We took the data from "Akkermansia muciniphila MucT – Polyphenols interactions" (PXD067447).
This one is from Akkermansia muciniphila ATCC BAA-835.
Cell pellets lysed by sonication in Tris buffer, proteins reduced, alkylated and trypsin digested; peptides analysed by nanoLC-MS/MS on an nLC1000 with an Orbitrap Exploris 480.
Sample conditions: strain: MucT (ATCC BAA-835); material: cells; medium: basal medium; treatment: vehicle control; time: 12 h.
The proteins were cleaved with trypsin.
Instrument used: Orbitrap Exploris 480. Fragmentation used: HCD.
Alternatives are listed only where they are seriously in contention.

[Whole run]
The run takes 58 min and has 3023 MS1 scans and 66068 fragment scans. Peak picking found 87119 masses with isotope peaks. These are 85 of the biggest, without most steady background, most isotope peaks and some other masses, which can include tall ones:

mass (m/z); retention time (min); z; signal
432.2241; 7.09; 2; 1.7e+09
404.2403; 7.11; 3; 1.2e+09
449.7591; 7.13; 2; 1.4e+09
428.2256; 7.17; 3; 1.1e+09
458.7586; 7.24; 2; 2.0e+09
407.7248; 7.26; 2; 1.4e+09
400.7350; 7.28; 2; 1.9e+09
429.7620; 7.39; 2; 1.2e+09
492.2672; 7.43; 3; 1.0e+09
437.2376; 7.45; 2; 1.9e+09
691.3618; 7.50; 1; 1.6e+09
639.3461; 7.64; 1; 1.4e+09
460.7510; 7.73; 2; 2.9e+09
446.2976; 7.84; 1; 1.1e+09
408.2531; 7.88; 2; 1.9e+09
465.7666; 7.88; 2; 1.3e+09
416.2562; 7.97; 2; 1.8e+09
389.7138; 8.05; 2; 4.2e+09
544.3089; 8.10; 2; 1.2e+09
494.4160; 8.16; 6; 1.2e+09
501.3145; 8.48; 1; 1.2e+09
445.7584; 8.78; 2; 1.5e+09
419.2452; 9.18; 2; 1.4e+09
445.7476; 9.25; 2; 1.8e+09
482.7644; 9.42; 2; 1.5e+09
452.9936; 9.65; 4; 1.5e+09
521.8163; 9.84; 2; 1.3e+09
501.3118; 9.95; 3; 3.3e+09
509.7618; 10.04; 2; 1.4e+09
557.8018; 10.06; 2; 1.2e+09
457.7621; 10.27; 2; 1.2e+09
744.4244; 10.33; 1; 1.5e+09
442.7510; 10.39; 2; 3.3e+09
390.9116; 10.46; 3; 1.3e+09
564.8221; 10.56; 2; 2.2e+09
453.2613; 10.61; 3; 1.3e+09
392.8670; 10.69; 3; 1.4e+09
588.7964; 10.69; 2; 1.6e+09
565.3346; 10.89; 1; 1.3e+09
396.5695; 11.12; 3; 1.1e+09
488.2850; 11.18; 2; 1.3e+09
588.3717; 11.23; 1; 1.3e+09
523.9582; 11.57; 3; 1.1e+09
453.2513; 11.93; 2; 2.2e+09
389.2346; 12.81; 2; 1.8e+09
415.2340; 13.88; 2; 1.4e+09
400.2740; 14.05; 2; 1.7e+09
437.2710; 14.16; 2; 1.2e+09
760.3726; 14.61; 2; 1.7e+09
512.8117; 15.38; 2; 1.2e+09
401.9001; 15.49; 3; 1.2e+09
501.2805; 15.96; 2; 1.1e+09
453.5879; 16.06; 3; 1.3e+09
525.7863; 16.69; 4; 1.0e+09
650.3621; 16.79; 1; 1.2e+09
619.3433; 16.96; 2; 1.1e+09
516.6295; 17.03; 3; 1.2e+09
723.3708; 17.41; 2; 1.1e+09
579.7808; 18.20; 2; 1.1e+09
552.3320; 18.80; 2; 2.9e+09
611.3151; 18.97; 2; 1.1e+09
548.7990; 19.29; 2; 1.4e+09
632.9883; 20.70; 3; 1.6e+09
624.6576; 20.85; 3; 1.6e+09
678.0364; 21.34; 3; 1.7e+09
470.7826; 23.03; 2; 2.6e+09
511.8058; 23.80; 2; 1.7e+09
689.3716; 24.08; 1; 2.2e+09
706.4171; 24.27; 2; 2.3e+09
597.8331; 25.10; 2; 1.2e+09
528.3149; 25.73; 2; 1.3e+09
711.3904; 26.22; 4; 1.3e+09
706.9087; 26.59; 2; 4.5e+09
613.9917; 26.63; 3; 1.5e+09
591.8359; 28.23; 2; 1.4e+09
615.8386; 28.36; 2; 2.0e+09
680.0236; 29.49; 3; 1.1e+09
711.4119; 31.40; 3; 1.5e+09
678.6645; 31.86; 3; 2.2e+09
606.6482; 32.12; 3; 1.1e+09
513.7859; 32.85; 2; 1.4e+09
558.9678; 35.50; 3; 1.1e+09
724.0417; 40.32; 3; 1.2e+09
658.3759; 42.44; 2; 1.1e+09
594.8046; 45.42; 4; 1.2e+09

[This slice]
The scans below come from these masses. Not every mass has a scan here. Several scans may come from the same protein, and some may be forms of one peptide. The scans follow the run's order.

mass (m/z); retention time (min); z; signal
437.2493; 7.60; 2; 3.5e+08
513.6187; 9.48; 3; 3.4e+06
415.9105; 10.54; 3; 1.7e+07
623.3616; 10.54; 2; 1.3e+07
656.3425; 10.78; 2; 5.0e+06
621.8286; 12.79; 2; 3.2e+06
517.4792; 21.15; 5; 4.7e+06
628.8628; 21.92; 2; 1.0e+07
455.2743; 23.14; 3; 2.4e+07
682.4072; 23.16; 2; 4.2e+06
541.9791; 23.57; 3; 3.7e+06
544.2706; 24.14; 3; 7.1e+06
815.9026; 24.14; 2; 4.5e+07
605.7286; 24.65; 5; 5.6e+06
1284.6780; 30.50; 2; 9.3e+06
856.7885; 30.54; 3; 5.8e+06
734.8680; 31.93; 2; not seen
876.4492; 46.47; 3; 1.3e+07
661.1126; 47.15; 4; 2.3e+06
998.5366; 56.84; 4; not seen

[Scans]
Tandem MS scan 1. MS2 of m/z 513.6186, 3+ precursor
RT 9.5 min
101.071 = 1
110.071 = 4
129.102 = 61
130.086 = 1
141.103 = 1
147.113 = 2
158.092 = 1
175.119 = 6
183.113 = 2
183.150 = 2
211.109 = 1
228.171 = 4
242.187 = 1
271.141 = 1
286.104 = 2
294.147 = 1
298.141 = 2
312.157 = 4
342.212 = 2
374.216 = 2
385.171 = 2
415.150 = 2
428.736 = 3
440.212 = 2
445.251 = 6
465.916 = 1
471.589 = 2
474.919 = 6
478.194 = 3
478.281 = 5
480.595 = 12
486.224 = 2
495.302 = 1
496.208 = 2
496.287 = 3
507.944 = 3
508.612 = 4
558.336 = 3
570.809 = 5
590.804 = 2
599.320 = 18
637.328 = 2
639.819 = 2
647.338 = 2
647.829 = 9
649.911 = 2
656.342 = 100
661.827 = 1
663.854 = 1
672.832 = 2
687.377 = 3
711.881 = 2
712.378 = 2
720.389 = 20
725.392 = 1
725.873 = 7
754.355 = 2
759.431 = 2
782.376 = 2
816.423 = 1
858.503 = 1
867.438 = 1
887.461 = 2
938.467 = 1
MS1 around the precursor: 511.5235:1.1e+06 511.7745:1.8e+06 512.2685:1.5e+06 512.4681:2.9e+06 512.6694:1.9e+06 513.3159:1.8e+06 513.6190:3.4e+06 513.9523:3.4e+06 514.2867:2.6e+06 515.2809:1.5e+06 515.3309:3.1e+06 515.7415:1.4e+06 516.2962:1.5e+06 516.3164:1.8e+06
Candidate peptides:
- VKNGPRAEEIAQAR (confidence 99%)
Source protein: Secretion protein HlyD family protein (Amuc_1382, B2UKT3)
Annotated peaks:
y1 175.12
y3 374.22
y4 445.25
y5 558.34
y6 687.38
y7 816.42
y8 887.46
y10(2+) 570.81
y11(2+) 599.32
y12(2+) 656.34
y13(2+) 720.39
y13(3+) 480.60
b2 228.17
b3 342.21
b5 496.29
y1-17 158.09
y11-17(2+) 590.80
y12-17(2+) 647.83
y13-17(2+) 711.88
b5-18 478.28
prec-17(3+) 507.94
internal AQA 271.14
Imm-Q 101.07
y13-17(2+) 13C 712.38

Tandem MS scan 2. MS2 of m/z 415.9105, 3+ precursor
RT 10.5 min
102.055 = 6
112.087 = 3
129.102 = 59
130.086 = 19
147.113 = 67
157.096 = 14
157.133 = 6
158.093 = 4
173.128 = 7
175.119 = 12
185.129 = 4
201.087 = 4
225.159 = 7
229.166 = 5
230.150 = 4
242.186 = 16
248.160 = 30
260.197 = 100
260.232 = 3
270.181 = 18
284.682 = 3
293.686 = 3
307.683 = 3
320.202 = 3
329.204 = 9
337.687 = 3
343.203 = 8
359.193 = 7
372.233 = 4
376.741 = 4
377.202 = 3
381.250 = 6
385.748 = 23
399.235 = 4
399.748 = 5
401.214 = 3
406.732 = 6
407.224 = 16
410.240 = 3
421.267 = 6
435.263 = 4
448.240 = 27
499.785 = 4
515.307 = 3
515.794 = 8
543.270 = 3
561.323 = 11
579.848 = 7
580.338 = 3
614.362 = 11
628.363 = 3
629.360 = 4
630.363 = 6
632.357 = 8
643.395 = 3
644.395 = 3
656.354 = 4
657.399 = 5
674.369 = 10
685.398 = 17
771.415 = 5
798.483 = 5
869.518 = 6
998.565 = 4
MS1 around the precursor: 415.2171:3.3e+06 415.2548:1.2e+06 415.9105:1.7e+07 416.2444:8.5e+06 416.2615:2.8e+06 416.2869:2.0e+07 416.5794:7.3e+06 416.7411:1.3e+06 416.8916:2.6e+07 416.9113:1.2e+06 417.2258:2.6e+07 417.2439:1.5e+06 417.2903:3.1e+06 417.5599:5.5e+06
Candidate peptides:
- SKRLEALAETK (confidence 99%)
Source protein: Secretion protein HlyD family protein (Amuc_1382, B2UKT3)
Annotated peaks:
y1 147.11
y2 248.16
y3 377.20
y4 448.24
y5 561.32
y6 632.36
y9(2+) 515.79
y10(2+) 579.85
b3 372.23
b5 614.36
b5(2+) 307.68
b6 685.40
b6(2+) 343.20
b7 798.48
b7(2+) 399.75
b8 869.52
b8(2+) 435.26
b9 998.57
b9(2+) 499.79
y1-18 129.10
y1-17 130.09
y2-18 230.15
y3-18 359.19
a6 657.40
internal RLE 399.24
Imm-E 102.06
Imm-R-17 112.09

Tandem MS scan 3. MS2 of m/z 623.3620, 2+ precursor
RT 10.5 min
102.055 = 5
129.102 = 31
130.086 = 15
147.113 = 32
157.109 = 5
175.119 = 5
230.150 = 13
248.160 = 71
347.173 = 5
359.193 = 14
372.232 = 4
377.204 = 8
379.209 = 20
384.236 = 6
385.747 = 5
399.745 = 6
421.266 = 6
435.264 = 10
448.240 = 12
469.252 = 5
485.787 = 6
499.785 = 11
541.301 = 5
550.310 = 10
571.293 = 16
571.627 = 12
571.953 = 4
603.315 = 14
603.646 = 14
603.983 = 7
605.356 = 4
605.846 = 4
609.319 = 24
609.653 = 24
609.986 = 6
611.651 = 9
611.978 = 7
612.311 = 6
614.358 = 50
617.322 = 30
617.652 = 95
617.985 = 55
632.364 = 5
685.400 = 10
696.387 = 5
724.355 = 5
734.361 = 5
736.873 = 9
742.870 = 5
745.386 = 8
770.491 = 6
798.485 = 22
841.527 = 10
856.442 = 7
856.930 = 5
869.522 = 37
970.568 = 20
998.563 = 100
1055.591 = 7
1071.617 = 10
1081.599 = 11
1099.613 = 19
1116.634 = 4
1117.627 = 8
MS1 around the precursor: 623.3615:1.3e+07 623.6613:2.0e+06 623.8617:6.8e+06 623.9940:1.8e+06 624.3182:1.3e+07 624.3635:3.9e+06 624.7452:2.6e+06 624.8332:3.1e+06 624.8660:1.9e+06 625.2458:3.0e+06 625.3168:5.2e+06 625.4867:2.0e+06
Same neutral mass as scan 2, at another charge and at about the same time. The peaks in common include that scan's b8(2+), b9, b9(2+), y1, y2, y3, y4 and y6.
Candidate peptides:
- SKRLEALAETK (confidence 99%)
Source protein: Secretion protein HlyD family protein (Amuc_1382, B2UKT3)
Annotated peaks:
y1 147.11
y2 248.16
y3 377.20
y4 448.24
y6 632.36
b3 372.23
b5 614.36
b6 685.40
b7 798.49
b7(2+) 399.75
b8 869.52
b8(2+) 435.26
b9 998.56
b9(2+) 499.79
b10 1099.61
b10(2+) 550.31
y1-18 129.10
y1-17 130.09
y2-18 230.15
y3-18 359.19
b10-18 1081.60
b10-18(2+) 541.30
a7 770.49
a8 841.53
a9 970.57
a10 1071.62
Imm-E 102.06

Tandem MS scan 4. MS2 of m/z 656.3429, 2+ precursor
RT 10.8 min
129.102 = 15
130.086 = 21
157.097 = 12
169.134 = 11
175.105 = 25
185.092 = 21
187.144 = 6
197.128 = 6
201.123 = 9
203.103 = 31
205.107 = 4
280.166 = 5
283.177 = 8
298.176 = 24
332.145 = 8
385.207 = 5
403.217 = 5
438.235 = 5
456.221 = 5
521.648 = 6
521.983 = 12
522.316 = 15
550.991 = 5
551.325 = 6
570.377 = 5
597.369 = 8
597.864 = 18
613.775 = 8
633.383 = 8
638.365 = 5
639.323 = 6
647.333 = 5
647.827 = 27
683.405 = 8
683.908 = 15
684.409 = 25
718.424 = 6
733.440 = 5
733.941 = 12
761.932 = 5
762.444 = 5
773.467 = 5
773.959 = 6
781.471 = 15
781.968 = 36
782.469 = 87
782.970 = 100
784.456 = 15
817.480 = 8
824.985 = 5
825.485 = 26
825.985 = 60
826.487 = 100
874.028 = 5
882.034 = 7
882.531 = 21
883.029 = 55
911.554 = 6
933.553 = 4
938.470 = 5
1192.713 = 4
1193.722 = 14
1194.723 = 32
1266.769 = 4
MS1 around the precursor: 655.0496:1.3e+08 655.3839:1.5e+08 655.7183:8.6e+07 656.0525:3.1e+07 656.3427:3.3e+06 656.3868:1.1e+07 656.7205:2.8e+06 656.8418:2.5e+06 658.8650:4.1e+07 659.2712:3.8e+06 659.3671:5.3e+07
Candidate peptides:
- NGPRAEEIAQAR (confidence 60%)
Source protein: Secretion protein HlyD family protein (Amuc_1382, B2UKT3), if the peptide is right
Annotated peaks:
b9 938.47
prec-18(2+) 647.33
prec-17(2+) 647.83

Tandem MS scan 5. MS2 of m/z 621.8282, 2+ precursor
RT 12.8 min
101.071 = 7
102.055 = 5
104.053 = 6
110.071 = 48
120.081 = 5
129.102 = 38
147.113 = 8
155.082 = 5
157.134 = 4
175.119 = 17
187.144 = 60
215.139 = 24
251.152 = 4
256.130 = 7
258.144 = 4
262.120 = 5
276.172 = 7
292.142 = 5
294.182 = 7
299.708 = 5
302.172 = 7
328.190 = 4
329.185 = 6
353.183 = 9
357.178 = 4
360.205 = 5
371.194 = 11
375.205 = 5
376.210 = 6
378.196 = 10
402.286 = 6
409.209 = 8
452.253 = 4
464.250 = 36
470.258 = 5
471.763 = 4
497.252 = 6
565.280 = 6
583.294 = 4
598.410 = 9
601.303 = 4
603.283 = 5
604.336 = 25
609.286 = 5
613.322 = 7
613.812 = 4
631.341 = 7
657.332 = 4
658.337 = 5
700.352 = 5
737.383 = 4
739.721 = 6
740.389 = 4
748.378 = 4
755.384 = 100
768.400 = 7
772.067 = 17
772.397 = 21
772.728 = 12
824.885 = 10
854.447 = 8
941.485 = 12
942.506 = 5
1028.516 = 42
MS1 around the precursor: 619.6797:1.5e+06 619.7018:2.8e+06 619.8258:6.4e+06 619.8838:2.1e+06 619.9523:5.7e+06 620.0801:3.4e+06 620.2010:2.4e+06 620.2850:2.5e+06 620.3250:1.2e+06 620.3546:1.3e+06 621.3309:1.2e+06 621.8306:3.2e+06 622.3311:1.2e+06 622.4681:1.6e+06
Candidate peptides:
- TLSSVPGHPGYK (confidence 99%)
Source protein: Two component regulator propeller domain protein (Amuc_0371, B2UN98)
Annotated peaks:
y1 147.11
y4 464.25
y6 658.34
y7 755.38
y7(2+) 378.20
y8 854.45
y9 941.49
y10 1028.52
b2 215.14
b3 302.17
y1-18 129.10
b4-18 371.19
b5-18 470.26
a2 187.14
internal PG 155.08
internal PGH 292.14
Imm-H 110.07

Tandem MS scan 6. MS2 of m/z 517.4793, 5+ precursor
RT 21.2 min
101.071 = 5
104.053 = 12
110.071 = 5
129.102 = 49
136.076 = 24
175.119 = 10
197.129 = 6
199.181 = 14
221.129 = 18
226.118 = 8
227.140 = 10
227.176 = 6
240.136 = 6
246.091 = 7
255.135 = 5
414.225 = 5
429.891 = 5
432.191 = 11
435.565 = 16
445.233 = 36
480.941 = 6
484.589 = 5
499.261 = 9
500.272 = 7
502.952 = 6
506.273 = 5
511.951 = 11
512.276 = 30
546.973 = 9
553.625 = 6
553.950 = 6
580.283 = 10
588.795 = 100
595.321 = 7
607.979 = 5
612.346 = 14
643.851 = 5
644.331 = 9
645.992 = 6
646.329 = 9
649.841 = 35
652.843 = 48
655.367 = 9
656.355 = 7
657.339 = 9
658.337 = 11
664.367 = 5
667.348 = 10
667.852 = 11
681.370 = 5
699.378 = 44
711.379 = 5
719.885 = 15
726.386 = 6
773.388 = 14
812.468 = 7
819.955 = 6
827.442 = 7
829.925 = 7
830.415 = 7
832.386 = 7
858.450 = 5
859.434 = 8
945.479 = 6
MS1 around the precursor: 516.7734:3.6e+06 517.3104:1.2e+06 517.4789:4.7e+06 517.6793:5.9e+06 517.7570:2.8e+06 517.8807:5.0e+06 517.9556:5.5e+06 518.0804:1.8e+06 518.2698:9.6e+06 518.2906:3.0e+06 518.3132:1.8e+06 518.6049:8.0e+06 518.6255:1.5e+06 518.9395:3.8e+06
Candidate peptides:
- ILEKGDMASPQKPVYNISLNHTK (confidence 70%)
- ILEKGDMASPQKPVYNLSLNHTK (confidence 20%)
The sequence fits with Ile and with Leu.
Source protein: Secretion protein HlyD family protein (Amuc_1382, B2UKT3)
Annotated peaks (best match):
y4 499.26
y5 612.35
y6 699.38
y7 812.47
y14(2+) 819.96
y14(3+) 546.97
b2 227.18
b6 656.36
b8 858.45
b9 945.48
b12(2+) 649.84
y1-18 129.10
y5-17 595.32
y6-18 681.37
a2 199.18
internal KGDM 432.19
Imm-Q 101.07
Imm-M 104.05
Imm-H 110.07
Imm-Y 136.08

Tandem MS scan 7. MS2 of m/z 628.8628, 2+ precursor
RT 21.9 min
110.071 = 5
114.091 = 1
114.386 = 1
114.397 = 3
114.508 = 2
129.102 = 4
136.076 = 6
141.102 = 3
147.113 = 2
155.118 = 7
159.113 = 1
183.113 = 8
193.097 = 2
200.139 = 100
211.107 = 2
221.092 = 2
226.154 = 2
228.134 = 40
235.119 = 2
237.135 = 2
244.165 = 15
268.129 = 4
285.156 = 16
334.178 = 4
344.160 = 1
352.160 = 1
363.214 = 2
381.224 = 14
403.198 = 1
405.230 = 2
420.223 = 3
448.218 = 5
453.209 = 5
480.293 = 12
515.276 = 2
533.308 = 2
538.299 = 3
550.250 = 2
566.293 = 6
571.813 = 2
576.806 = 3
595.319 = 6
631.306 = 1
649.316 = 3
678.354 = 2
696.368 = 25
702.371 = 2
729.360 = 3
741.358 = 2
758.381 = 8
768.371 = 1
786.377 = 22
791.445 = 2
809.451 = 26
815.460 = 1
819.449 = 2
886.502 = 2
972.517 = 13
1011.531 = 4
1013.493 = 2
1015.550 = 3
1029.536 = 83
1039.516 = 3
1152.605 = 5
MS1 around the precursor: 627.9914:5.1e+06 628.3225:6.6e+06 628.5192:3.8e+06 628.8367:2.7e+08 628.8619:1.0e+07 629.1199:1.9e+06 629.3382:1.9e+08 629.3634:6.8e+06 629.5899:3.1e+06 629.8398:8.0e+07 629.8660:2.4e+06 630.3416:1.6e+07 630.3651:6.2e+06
Candidate peptides: none found

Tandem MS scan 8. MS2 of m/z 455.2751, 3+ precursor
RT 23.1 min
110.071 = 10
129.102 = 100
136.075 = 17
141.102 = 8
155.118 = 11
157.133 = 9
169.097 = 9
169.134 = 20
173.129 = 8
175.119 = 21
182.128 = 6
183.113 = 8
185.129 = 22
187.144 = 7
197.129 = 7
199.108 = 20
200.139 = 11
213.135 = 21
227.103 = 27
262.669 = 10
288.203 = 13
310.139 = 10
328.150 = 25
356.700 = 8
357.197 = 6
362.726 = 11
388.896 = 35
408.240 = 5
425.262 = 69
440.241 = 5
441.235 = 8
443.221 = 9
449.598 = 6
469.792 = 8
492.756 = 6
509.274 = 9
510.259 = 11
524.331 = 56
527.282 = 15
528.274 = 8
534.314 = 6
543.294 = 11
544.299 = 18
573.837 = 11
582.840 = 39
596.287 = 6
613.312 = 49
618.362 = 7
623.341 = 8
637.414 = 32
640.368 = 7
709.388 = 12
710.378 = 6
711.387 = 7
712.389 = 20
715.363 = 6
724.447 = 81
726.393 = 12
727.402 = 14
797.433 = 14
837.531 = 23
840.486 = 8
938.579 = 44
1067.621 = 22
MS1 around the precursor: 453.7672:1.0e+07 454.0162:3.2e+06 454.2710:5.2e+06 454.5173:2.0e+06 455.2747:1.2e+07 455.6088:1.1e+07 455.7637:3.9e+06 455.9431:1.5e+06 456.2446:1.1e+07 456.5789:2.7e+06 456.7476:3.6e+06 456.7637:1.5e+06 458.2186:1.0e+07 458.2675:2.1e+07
Candidate peptides:
- KAPETLSLVHLR (confidence 99%)
Source protein: NAD kinase (nadK, B2UQM1)
Annotated peaks:
y1 175.12
y2 288.20
y3 425.26
y3(2+) 213.14
y4 524.33
y4(2+) 262.67
y5 637.41
y6 724.45
y6(2+) 362.73
y7 837.53
y8 938.58
y8(2+) 469.79
y9 1067.62
y9(2+) 534.31
y10(2+) 582.84
y10(3+) 388.90
y11(2+) 618.36
b2 200.14
b5 527.28
b6 640.37
b7 727.40
b8 840.49
y3-17 408.24
y10-18(2+) 573.84
b2-18 182.13
b2-17 183.11
b5-18 509.27
b5-17 510.26
b6-17 623.34
b7-18 709.39
b7-17 710.38
prec-17(3+) 449.60
internal AP-28 141.10
internal AP 169.10
internal PE-28 199.11
internal PE 227.10
internal PET-18 310.14
internal PET 328.15
internal PETL 441.24
Imm-H 110.07

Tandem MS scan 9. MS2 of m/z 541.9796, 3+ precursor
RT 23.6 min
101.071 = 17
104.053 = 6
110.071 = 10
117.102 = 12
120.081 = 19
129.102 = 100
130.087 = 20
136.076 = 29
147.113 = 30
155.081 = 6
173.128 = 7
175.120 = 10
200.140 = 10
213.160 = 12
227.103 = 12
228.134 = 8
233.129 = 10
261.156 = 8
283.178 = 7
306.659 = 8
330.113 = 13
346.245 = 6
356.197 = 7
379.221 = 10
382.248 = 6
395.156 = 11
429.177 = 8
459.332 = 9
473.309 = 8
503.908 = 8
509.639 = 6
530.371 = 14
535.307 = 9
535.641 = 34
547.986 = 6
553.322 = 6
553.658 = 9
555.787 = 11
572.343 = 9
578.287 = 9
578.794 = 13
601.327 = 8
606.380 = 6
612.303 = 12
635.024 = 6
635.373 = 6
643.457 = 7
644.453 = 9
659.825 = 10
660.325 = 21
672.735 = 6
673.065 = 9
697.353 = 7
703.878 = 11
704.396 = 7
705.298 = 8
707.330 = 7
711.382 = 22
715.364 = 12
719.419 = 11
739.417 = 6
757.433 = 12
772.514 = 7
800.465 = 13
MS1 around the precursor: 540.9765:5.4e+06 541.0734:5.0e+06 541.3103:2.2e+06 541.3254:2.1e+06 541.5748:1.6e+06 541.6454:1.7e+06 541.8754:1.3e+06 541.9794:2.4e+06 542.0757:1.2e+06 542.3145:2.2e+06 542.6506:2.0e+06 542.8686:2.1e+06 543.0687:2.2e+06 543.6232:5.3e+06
Candidate peptides:
- SAKNPNVLNNVLVNK (confidence 90%)
Source protein: Periplasmic binding protein (Amuc_1928, B2UNM5)
Annotated peaks:
y1 147.11
y2 261.16
y4 473.31
y7 800.47
b6 612.30
b6(2+) 306.66
b7 711.38
b7(2+) 356.20
b14(2+) 739.42
y1-18 129.10
y1-17 130.09
Another precursor seems to contribute: QGPEFYKQLALAKK [z=3] - y3 346.25, y4 459.33, y5 530.37, y6 643.46

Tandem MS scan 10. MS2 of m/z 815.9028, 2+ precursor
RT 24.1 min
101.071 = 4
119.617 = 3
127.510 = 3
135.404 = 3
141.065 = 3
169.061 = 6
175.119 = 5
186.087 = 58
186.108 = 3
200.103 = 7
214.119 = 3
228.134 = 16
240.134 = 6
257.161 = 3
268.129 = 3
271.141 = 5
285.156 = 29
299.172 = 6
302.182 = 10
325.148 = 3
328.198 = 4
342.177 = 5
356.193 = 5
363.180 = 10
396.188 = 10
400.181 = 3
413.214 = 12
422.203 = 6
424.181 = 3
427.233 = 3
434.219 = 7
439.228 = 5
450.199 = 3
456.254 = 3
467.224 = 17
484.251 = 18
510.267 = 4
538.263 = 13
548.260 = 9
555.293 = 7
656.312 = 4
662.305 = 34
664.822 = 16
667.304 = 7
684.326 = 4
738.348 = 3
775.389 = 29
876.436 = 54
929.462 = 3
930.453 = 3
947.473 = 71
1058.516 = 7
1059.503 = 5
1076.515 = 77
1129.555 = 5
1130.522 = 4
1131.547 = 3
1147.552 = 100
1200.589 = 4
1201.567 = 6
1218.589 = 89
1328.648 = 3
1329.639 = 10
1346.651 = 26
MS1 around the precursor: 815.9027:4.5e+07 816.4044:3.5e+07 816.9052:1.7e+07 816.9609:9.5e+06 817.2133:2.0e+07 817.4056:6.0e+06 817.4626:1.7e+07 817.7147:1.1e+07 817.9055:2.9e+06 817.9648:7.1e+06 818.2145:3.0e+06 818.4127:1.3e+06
Candidate peptides:
- ANVQAAEATLNNAGMR (confidence 99%)
Source protein: Secretion protein HlyD family protein (Amuc_1382, B2UKT3)
Annotated peaks:
y1 175.12
y3 363.18
y4 434.22
y5 548.26
y6 662.31
y7 775.39
y8 876.44
y9 947.47
y10 1076.52
y11 1147.55
y12 1218.59
y13 1346.65
b2 186.09
b3 285.16
b4 413.21
b5 484.25
b6 555.29
b7 684.33
y9-18 929.46
y9-17 930.45
y11-17 1130.52
y12-18 1200.59
y12-17 1201.57
y13-18 1328.65
y13-18(2+) 664.82
b2-17 169.06
b3-17 268.13
b4-17 396.19
b5-17 467.22
b6-17 538.26
b7-17 667.30
b8-17 738.35
a3 257.16
a5 456.25
internal QA 200.10
internal NV 214.12
internal VQ 228.13
internal QAA 271.14
internal VQA 299.17
internal NVQ 342.18
internal QAAE 400.18
Imm-Q 101.07

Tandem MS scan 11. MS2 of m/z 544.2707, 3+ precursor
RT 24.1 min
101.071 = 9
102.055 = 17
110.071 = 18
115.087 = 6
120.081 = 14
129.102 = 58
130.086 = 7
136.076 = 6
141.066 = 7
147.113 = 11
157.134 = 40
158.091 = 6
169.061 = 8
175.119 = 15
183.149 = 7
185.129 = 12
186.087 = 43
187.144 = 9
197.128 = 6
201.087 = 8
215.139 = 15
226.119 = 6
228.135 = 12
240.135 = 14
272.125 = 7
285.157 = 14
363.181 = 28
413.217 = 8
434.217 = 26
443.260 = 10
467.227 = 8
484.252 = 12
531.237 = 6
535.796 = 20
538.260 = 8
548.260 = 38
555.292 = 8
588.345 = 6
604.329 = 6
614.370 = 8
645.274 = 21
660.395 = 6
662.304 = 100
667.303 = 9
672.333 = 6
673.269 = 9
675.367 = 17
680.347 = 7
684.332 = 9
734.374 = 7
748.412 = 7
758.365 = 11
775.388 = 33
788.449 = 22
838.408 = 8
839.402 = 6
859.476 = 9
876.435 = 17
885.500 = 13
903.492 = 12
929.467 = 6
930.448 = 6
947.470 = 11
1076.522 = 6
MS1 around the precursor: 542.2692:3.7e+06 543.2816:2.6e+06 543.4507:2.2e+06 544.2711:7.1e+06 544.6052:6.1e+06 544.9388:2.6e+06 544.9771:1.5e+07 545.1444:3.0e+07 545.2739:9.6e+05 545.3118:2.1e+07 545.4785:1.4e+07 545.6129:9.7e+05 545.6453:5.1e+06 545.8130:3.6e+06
Same neutral mass as scan 10, at another charge and at about the same time. The peaks in common include scan 10's y3, y4, y5, y6, y7, y8, y9 and y10.
Candidate peptides:
- ANVQAAEATLNNAGMR (confidence 99%)
Source protein: Secretion protein HlyD family protein (Amuc_1382, B2UKT3)
Annotated peaks:
y1 175.12
y3 363.18
y4 434.22
y5 548.26
y6 662.30
y7 775.39
y8 876.44
y9 947.47
y10 1076.52
b2 186.09
b3 285.16
b4 413.22
b5 484.25
b6 555.29
b7 684.33
y5-17 531.24
y6-17 645.27
y7-17 758.37
y9-18 929.47
y9-17 930.45
b2-17 169.06
b5-17 467.23
b7-17 667.30
b9-18 838.41
a2 158.09
internal TL-28 187.14
internal TL-18 197.13
internal AE 201.09
internal TL 215.14
internal VQ 228.14
internal AAE 272.13
Imm-Q 101.07
Imm-E 102.06

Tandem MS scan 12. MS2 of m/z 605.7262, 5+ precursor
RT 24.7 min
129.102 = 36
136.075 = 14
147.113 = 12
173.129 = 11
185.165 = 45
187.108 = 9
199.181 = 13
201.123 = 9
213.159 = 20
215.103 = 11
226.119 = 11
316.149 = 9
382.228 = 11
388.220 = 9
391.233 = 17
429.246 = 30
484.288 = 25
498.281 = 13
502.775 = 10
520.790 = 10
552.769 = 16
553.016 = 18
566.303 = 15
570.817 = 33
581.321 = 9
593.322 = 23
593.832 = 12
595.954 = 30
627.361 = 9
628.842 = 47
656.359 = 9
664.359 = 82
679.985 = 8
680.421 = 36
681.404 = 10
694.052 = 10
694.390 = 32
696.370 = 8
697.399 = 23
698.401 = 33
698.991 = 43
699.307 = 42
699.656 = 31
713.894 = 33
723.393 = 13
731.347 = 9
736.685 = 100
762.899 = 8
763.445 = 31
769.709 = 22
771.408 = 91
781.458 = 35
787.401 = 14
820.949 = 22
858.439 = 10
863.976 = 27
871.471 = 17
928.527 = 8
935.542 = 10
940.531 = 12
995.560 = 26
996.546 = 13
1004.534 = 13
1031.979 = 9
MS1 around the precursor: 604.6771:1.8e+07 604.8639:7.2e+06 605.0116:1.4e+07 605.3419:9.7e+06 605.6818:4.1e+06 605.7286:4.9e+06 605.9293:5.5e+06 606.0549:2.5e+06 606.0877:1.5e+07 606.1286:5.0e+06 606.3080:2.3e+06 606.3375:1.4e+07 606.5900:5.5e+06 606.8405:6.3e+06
Candidate peptides:
- ILEKGDMASPQKPVYNISLNHTKWVR (confidence 70%)
- ILEKGDMASPQKPVYNLSLNHTKWVR (confidence 20%)
The sequence fits with Ile and with Leu.
Source protein: Secretion protein HlyD family protein (Amuc_1382, B2UKT3)
Annotated peaks (best match):
y9(2+) 570.82
y10(2+) 627.36
y14(2+) 863.98
y17(3+) 694.05
b6 656.36
b7 787.40
b8 858.44
a2 199.18
Imm-Y 136.08
Another precursor seems to contribute: KAVQGPVTVDVAASYLQKHPNAK [z=4] - y1 147.11, y4 429.25, b5 484.29, y5 566.30, b8 781.46, y8 935.54

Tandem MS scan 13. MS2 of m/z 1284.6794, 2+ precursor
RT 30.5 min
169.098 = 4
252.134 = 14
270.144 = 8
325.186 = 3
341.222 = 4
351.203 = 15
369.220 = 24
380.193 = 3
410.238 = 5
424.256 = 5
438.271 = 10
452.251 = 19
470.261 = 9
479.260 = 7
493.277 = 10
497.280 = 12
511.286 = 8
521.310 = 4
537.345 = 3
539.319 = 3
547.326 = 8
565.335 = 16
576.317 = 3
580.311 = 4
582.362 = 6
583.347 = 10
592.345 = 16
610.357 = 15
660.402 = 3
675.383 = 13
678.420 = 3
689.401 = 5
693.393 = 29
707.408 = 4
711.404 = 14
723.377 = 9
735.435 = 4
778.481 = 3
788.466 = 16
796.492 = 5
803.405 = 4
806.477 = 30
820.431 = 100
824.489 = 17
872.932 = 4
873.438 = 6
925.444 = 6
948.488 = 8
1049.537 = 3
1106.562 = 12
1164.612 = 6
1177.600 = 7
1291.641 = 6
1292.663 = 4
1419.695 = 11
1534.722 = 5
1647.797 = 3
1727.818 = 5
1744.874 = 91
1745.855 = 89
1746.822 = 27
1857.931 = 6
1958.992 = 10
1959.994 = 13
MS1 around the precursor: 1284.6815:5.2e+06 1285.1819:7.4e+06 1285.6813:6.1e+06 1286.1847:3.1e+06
Candidate peptides:
- LGAPATVTIPLDQNAGTQPPEQPRP (confidence 99%)
Source protein: Secretion protein HlyD family protein (Amuc_1382, B2UKT3)
Annotated peaks:
y3 369.22
y4 497.28
y6 723.38
y7 820.43
y8 948.49
y9 1049.54
y10 1106.56
y11 1177.60
y12 1291.64
y13 1419.70
y14 1534.72
y15 1647.80
y16 1744.87
y16(2+) 872.93
y17 1857.93
y18 1958.99
b5 410.24
b6 511.29
b7 610.36
b8 711.40
b9 824.49
y7-17 803.41
y16-17 1727.82
b6-18 493.28
b7-18 592.35
b8-18 693.39
b9-18 806.48
a7 582.36
a9 796.49
internal AP 169.10
internal PAT-18 252.13
internal PAT 270.14
internal PATVT 470.26
internal PATVTI 583.35
y16(2+) 13C 873.44
y18 13C 1959.99

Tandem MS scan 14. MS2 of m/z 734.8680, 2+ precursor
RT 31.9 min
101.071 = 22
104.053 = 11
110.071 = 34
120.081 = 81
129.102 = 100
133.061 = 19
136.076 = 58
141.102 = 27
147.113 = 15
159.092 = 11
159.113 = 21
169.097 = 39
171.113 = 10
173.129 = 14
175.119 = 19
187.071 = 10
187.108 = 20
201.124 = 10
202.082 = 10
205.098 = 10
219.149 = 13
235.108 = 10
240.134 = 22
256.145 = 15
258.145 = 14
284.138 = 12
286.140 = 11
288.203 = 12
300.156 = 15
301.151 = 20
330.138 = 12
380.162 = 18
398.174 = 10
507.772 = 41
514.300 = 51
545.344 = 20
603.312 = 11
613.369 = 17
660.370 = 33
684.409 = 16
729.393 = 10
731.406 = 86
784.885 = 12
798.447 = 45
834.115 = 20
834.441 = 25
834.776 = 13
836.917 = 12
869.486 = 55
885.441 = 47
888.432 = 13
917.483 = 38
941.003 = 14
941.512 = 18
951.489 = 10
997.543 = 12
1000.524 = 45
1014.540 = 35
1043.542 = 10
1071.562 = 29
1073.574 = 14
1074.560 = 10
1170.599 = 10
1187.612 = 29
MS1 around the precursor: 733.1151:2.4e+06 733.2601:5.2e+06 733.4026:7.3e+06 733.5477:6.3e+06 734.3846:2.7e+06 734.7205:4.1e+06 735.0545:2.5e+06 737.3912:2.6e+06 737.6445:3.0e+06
Candidate peptides:
- FSYAMANAVPEIR (confidence 99%)
Source protein: Cof-like hydrolase (Amuc_1549, B2ULI3)
Annotated peaks:
y1 175.12
y2 288.20
y4 514.30
y5 613.37
y6 684.41
y7 798.45
y8 869.49
y9 1000.52
y10 1071.56
b2 235.11
b3 398.17
b3-18 380.16
Imm-M 104.05
Imm-F 120.08
Imm-Y 136.08

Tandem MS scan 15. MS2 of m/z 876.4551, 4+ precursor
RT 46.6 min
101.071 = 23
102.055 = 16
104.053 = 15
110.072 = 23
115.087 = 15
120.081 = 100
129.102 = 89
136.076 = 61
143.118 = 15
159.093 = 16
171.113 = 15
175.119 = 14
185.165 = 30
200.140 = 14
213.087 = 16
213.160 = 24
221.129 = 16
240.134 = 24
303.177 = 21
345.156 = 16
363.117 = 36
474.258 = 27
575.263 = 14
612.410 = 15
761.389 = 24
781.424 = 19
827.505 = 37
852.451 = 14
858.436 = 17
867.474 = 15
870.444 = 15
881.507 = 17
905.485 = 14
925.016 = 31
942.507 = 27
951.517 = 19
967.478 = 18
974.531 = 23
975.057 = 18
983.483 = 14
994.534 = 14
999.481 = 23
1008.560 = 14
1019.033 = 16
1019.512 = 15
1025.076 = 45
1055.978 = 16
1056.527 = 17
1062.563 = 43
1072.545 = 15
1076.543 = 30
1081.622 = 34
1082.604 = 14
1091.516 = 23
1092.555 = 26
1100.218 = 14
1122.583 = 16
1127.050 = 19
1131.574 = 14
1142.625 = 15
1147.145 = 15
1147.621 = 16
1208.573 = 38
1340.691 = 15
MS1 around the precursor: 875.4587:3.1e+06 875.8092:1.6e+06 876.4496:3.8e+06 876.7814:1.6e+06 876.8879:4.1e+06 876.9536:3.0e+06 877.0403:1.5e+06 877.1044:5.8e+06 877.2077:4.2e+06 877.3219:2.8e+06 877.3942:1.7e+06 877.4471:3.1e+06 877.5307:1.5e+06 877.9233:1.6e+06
Candidate peptides:
- C[Propionamide]GMLVTFGGDGTMLTVSSLAAMHRVPLAGVNLGR (confidence 40%)
Source protein: NAD kinase (nadK, B2UQM1), if the peptide is right
Annotated peaks:
y1 175.12
y17(2+) 881.51
y18(2+) 925.02
y19(2+) 974.53
y20(2+) 1025.08
y21(2+) 1081.62
y22(2+) 1147.15
y27(2+) 1340.69
b3 363.12
b5 575.26
Imm-M 104.05
Imm-H 110.07
Imm-F 120.08

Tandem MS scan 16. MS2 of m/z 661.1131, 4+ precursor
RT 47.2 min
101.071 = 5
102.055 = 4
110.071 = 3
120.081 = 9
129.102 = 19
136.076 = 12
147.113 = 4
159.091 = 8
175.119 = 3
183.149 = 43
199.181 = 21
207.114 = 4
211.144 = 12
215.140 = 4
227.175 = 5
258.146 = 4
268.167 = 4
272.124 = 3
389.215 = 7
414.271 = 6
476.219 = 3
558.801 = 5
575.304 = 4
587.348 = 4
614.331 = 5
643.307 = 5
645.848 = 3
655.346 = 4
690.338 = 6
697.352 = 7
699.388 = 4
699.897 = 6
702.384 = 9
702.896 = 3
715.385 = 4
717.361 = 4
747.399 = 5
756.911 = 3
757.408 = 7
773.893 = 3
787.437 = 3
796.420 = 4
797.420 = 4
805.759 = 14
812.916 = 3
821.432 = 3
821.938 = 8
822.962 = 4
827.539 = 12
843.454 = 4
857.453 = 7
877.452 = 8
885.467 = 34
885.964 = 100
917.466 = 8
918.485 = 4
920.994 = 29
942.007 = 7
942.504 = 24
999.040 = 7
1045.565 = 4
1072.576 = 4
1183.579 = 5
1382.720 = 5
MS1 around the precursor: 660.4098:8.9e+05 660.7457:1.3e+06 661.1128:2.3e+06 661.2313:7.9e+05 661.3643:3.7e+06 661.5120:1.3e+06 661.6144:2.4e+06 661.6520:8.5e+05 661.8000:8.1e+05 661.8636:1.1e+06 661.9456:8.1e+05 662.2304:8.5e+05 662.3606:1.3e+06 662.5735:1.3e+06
Candidate peptides:
- LLGDVFGVPEKAAEAVKNIDEAVTR (confidence 90%)
Source protein: Periplasmic binding protein (Amuc_1928, B2UNM5)
Annotated peaks:
y1 175.12
y6 690.34
y8 917.47
y9 1045.57
y17(2+) 920.99
y17(3+) 614.33
y19(2+) 999.04
y20(2+) 1072.58
y20(3+) 715.39
y23(3+) 805.76
y24(3+) 843.45
b2 227.18
b7 702.38
a2 199.18
internal GDV 272.12
Imm-E 102.06
Imm-F 120.08

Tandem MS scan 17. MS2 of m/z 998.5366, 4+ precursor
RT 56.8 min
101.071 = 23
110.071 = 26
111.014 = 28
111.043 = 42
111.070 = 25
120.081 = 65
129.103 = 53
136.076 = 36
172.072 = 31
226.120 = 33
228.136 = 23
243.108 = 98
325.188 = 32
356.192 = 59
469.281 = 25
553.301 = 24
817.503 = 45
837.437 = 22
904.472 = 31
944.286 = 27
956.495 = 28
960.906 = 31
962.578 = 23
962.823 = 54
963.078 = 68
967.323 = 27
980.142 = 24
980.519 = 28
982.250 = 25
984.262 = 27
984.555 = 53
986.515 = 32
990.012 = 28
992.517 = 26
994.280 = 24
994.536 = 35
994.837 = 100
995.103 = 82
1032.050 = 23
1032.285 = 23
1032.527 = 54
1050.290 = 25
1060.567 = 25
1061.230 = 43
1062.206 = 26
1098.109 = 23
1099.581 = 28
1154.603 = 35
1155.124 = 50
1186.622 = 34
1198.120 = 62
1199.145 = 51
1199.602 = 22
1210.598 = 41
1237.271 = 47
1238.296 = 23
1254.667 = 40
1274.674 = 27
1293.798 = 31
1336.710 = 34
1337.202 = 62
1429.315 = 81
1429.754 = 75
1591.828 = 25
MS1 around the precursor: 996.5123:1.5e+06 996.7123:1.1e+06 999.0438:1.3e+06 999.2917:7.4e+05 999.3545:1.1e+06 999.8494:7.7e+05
Candidate peptides:
- NGAIILLDPQVWYLSGGGIISLNKMISEVEAAFTDKK (confidence 90%)
Source protein: Periplasmic binding protein (Amuc_1928, B2UNM5)
Annotated peaks:
y22(2+) 1154.60
y23(2+) 1198.12
y24(2+) 1254.67
y29(3+) 1061.23
y30(3+) 1099.58
b2 172.07
b3 243.11
b4 356.19
b5 469.28
y1-18 129.10
y19-17(2+) 1060.57
prec-17(4+) 994.28
internal GGI 228.14
internal PQV 325.19
Imm-Q 101.07
Imm-F 120.08
Imm-Y 136.08
prec-17(4+) 13C 994.54

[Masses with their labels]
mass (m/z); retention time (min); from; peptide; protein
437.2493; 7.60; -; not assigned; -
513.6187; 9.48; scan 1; VKNGPRAEEIAQAR; Secretion protein HlyD family protein (B2UKT3)
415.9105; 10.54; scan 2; SKRLEALAETK; Secretion protein HlyD family protein (B2UKT3)
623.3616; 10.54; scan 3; SKRLEALAETK; Secretion protein HlyD family protein (B2UKT3)
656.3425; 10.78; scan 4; NGPRAEEIAQAR (uncertain); Secretion protein HlyD family protein (B2UKT3), if the peptide is right
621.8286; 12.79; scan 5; TLSSVPGHPGYK; Two component regulator propeller domain protein (B2UN98)
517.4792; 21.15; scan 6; ILEKGDMASPQKPVYNISLNHTK (I or L uncertain); Secretion protein HlyD family protein (B2UKT3)
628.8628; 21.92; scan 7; not assigned; -
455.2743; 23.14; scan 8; KAPETLSLVHLR; nadK
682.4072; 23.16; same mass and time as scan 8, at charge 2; KAPETLSLVHLR; nadK
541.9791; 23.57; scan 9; SAKNPNVLNNVLVNK; Periplasmic binding protein (B2UNM5)
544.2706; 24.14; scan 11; ANVQAAEATLNNAGMR; Secretion protein HlyD family protein (B2UKT3)
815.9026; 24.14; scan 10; ANVQAAEATLNNAGMR; Secretion protein HlyD family protein (B2UKT3)
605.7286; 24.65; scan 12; ILEKGDMASPQKPVYNISLNHTKWVR (I or L uncertain); Secretion protein HlyD family protein (B2UKT3)
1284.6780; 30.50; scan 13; LGAPATVTIPLDQNAGTQPPEQPRP; Secretion protein HlyD family protein (B2UKT3)
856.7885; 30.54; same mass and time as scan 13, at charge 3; LGAPATVTIPLDQNAGTQPPEQPRP; Secretion protein HlyD family protein (B2UKT3)
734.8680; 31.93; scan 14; FSYAMANAVPEIR; Cof-like hydrolase (B2ULI3)
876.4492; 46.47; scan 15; C[Propionamide]GMLVTFGGDGTMLTVSSLAAMHRVPLAGVNLGR (only a guess); nadK, if the peptide is right
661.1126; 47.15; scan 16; LLGDVFGVPEKAAEAVKNIDEAVTR; Periplasmic binding protein (B2UNM5)
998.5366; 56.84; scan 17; NGAIILLDPQVWYLSGGGIISLNKMISEVEAAFTDKK; Periplasmic binding protein (B2UNM5)

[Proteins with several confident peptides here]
- Scans 1, 2, 3, 6, 10, 11, 12 and 13: 6 peptides of Secretion protein HlyD family protein (Amuc_1382, B2UKT3). These scans cover residues 100-140, 218-243 and 316-340 of its 340 residues. Scan 4 may belong here too.
- Scans 9, 16 and 17: 3 peptides of Periplasmic binding protein (Amuc_1928, B2UNM5). These scans cover residues 146-170, 251-265 and 271-307 of its 307 residues.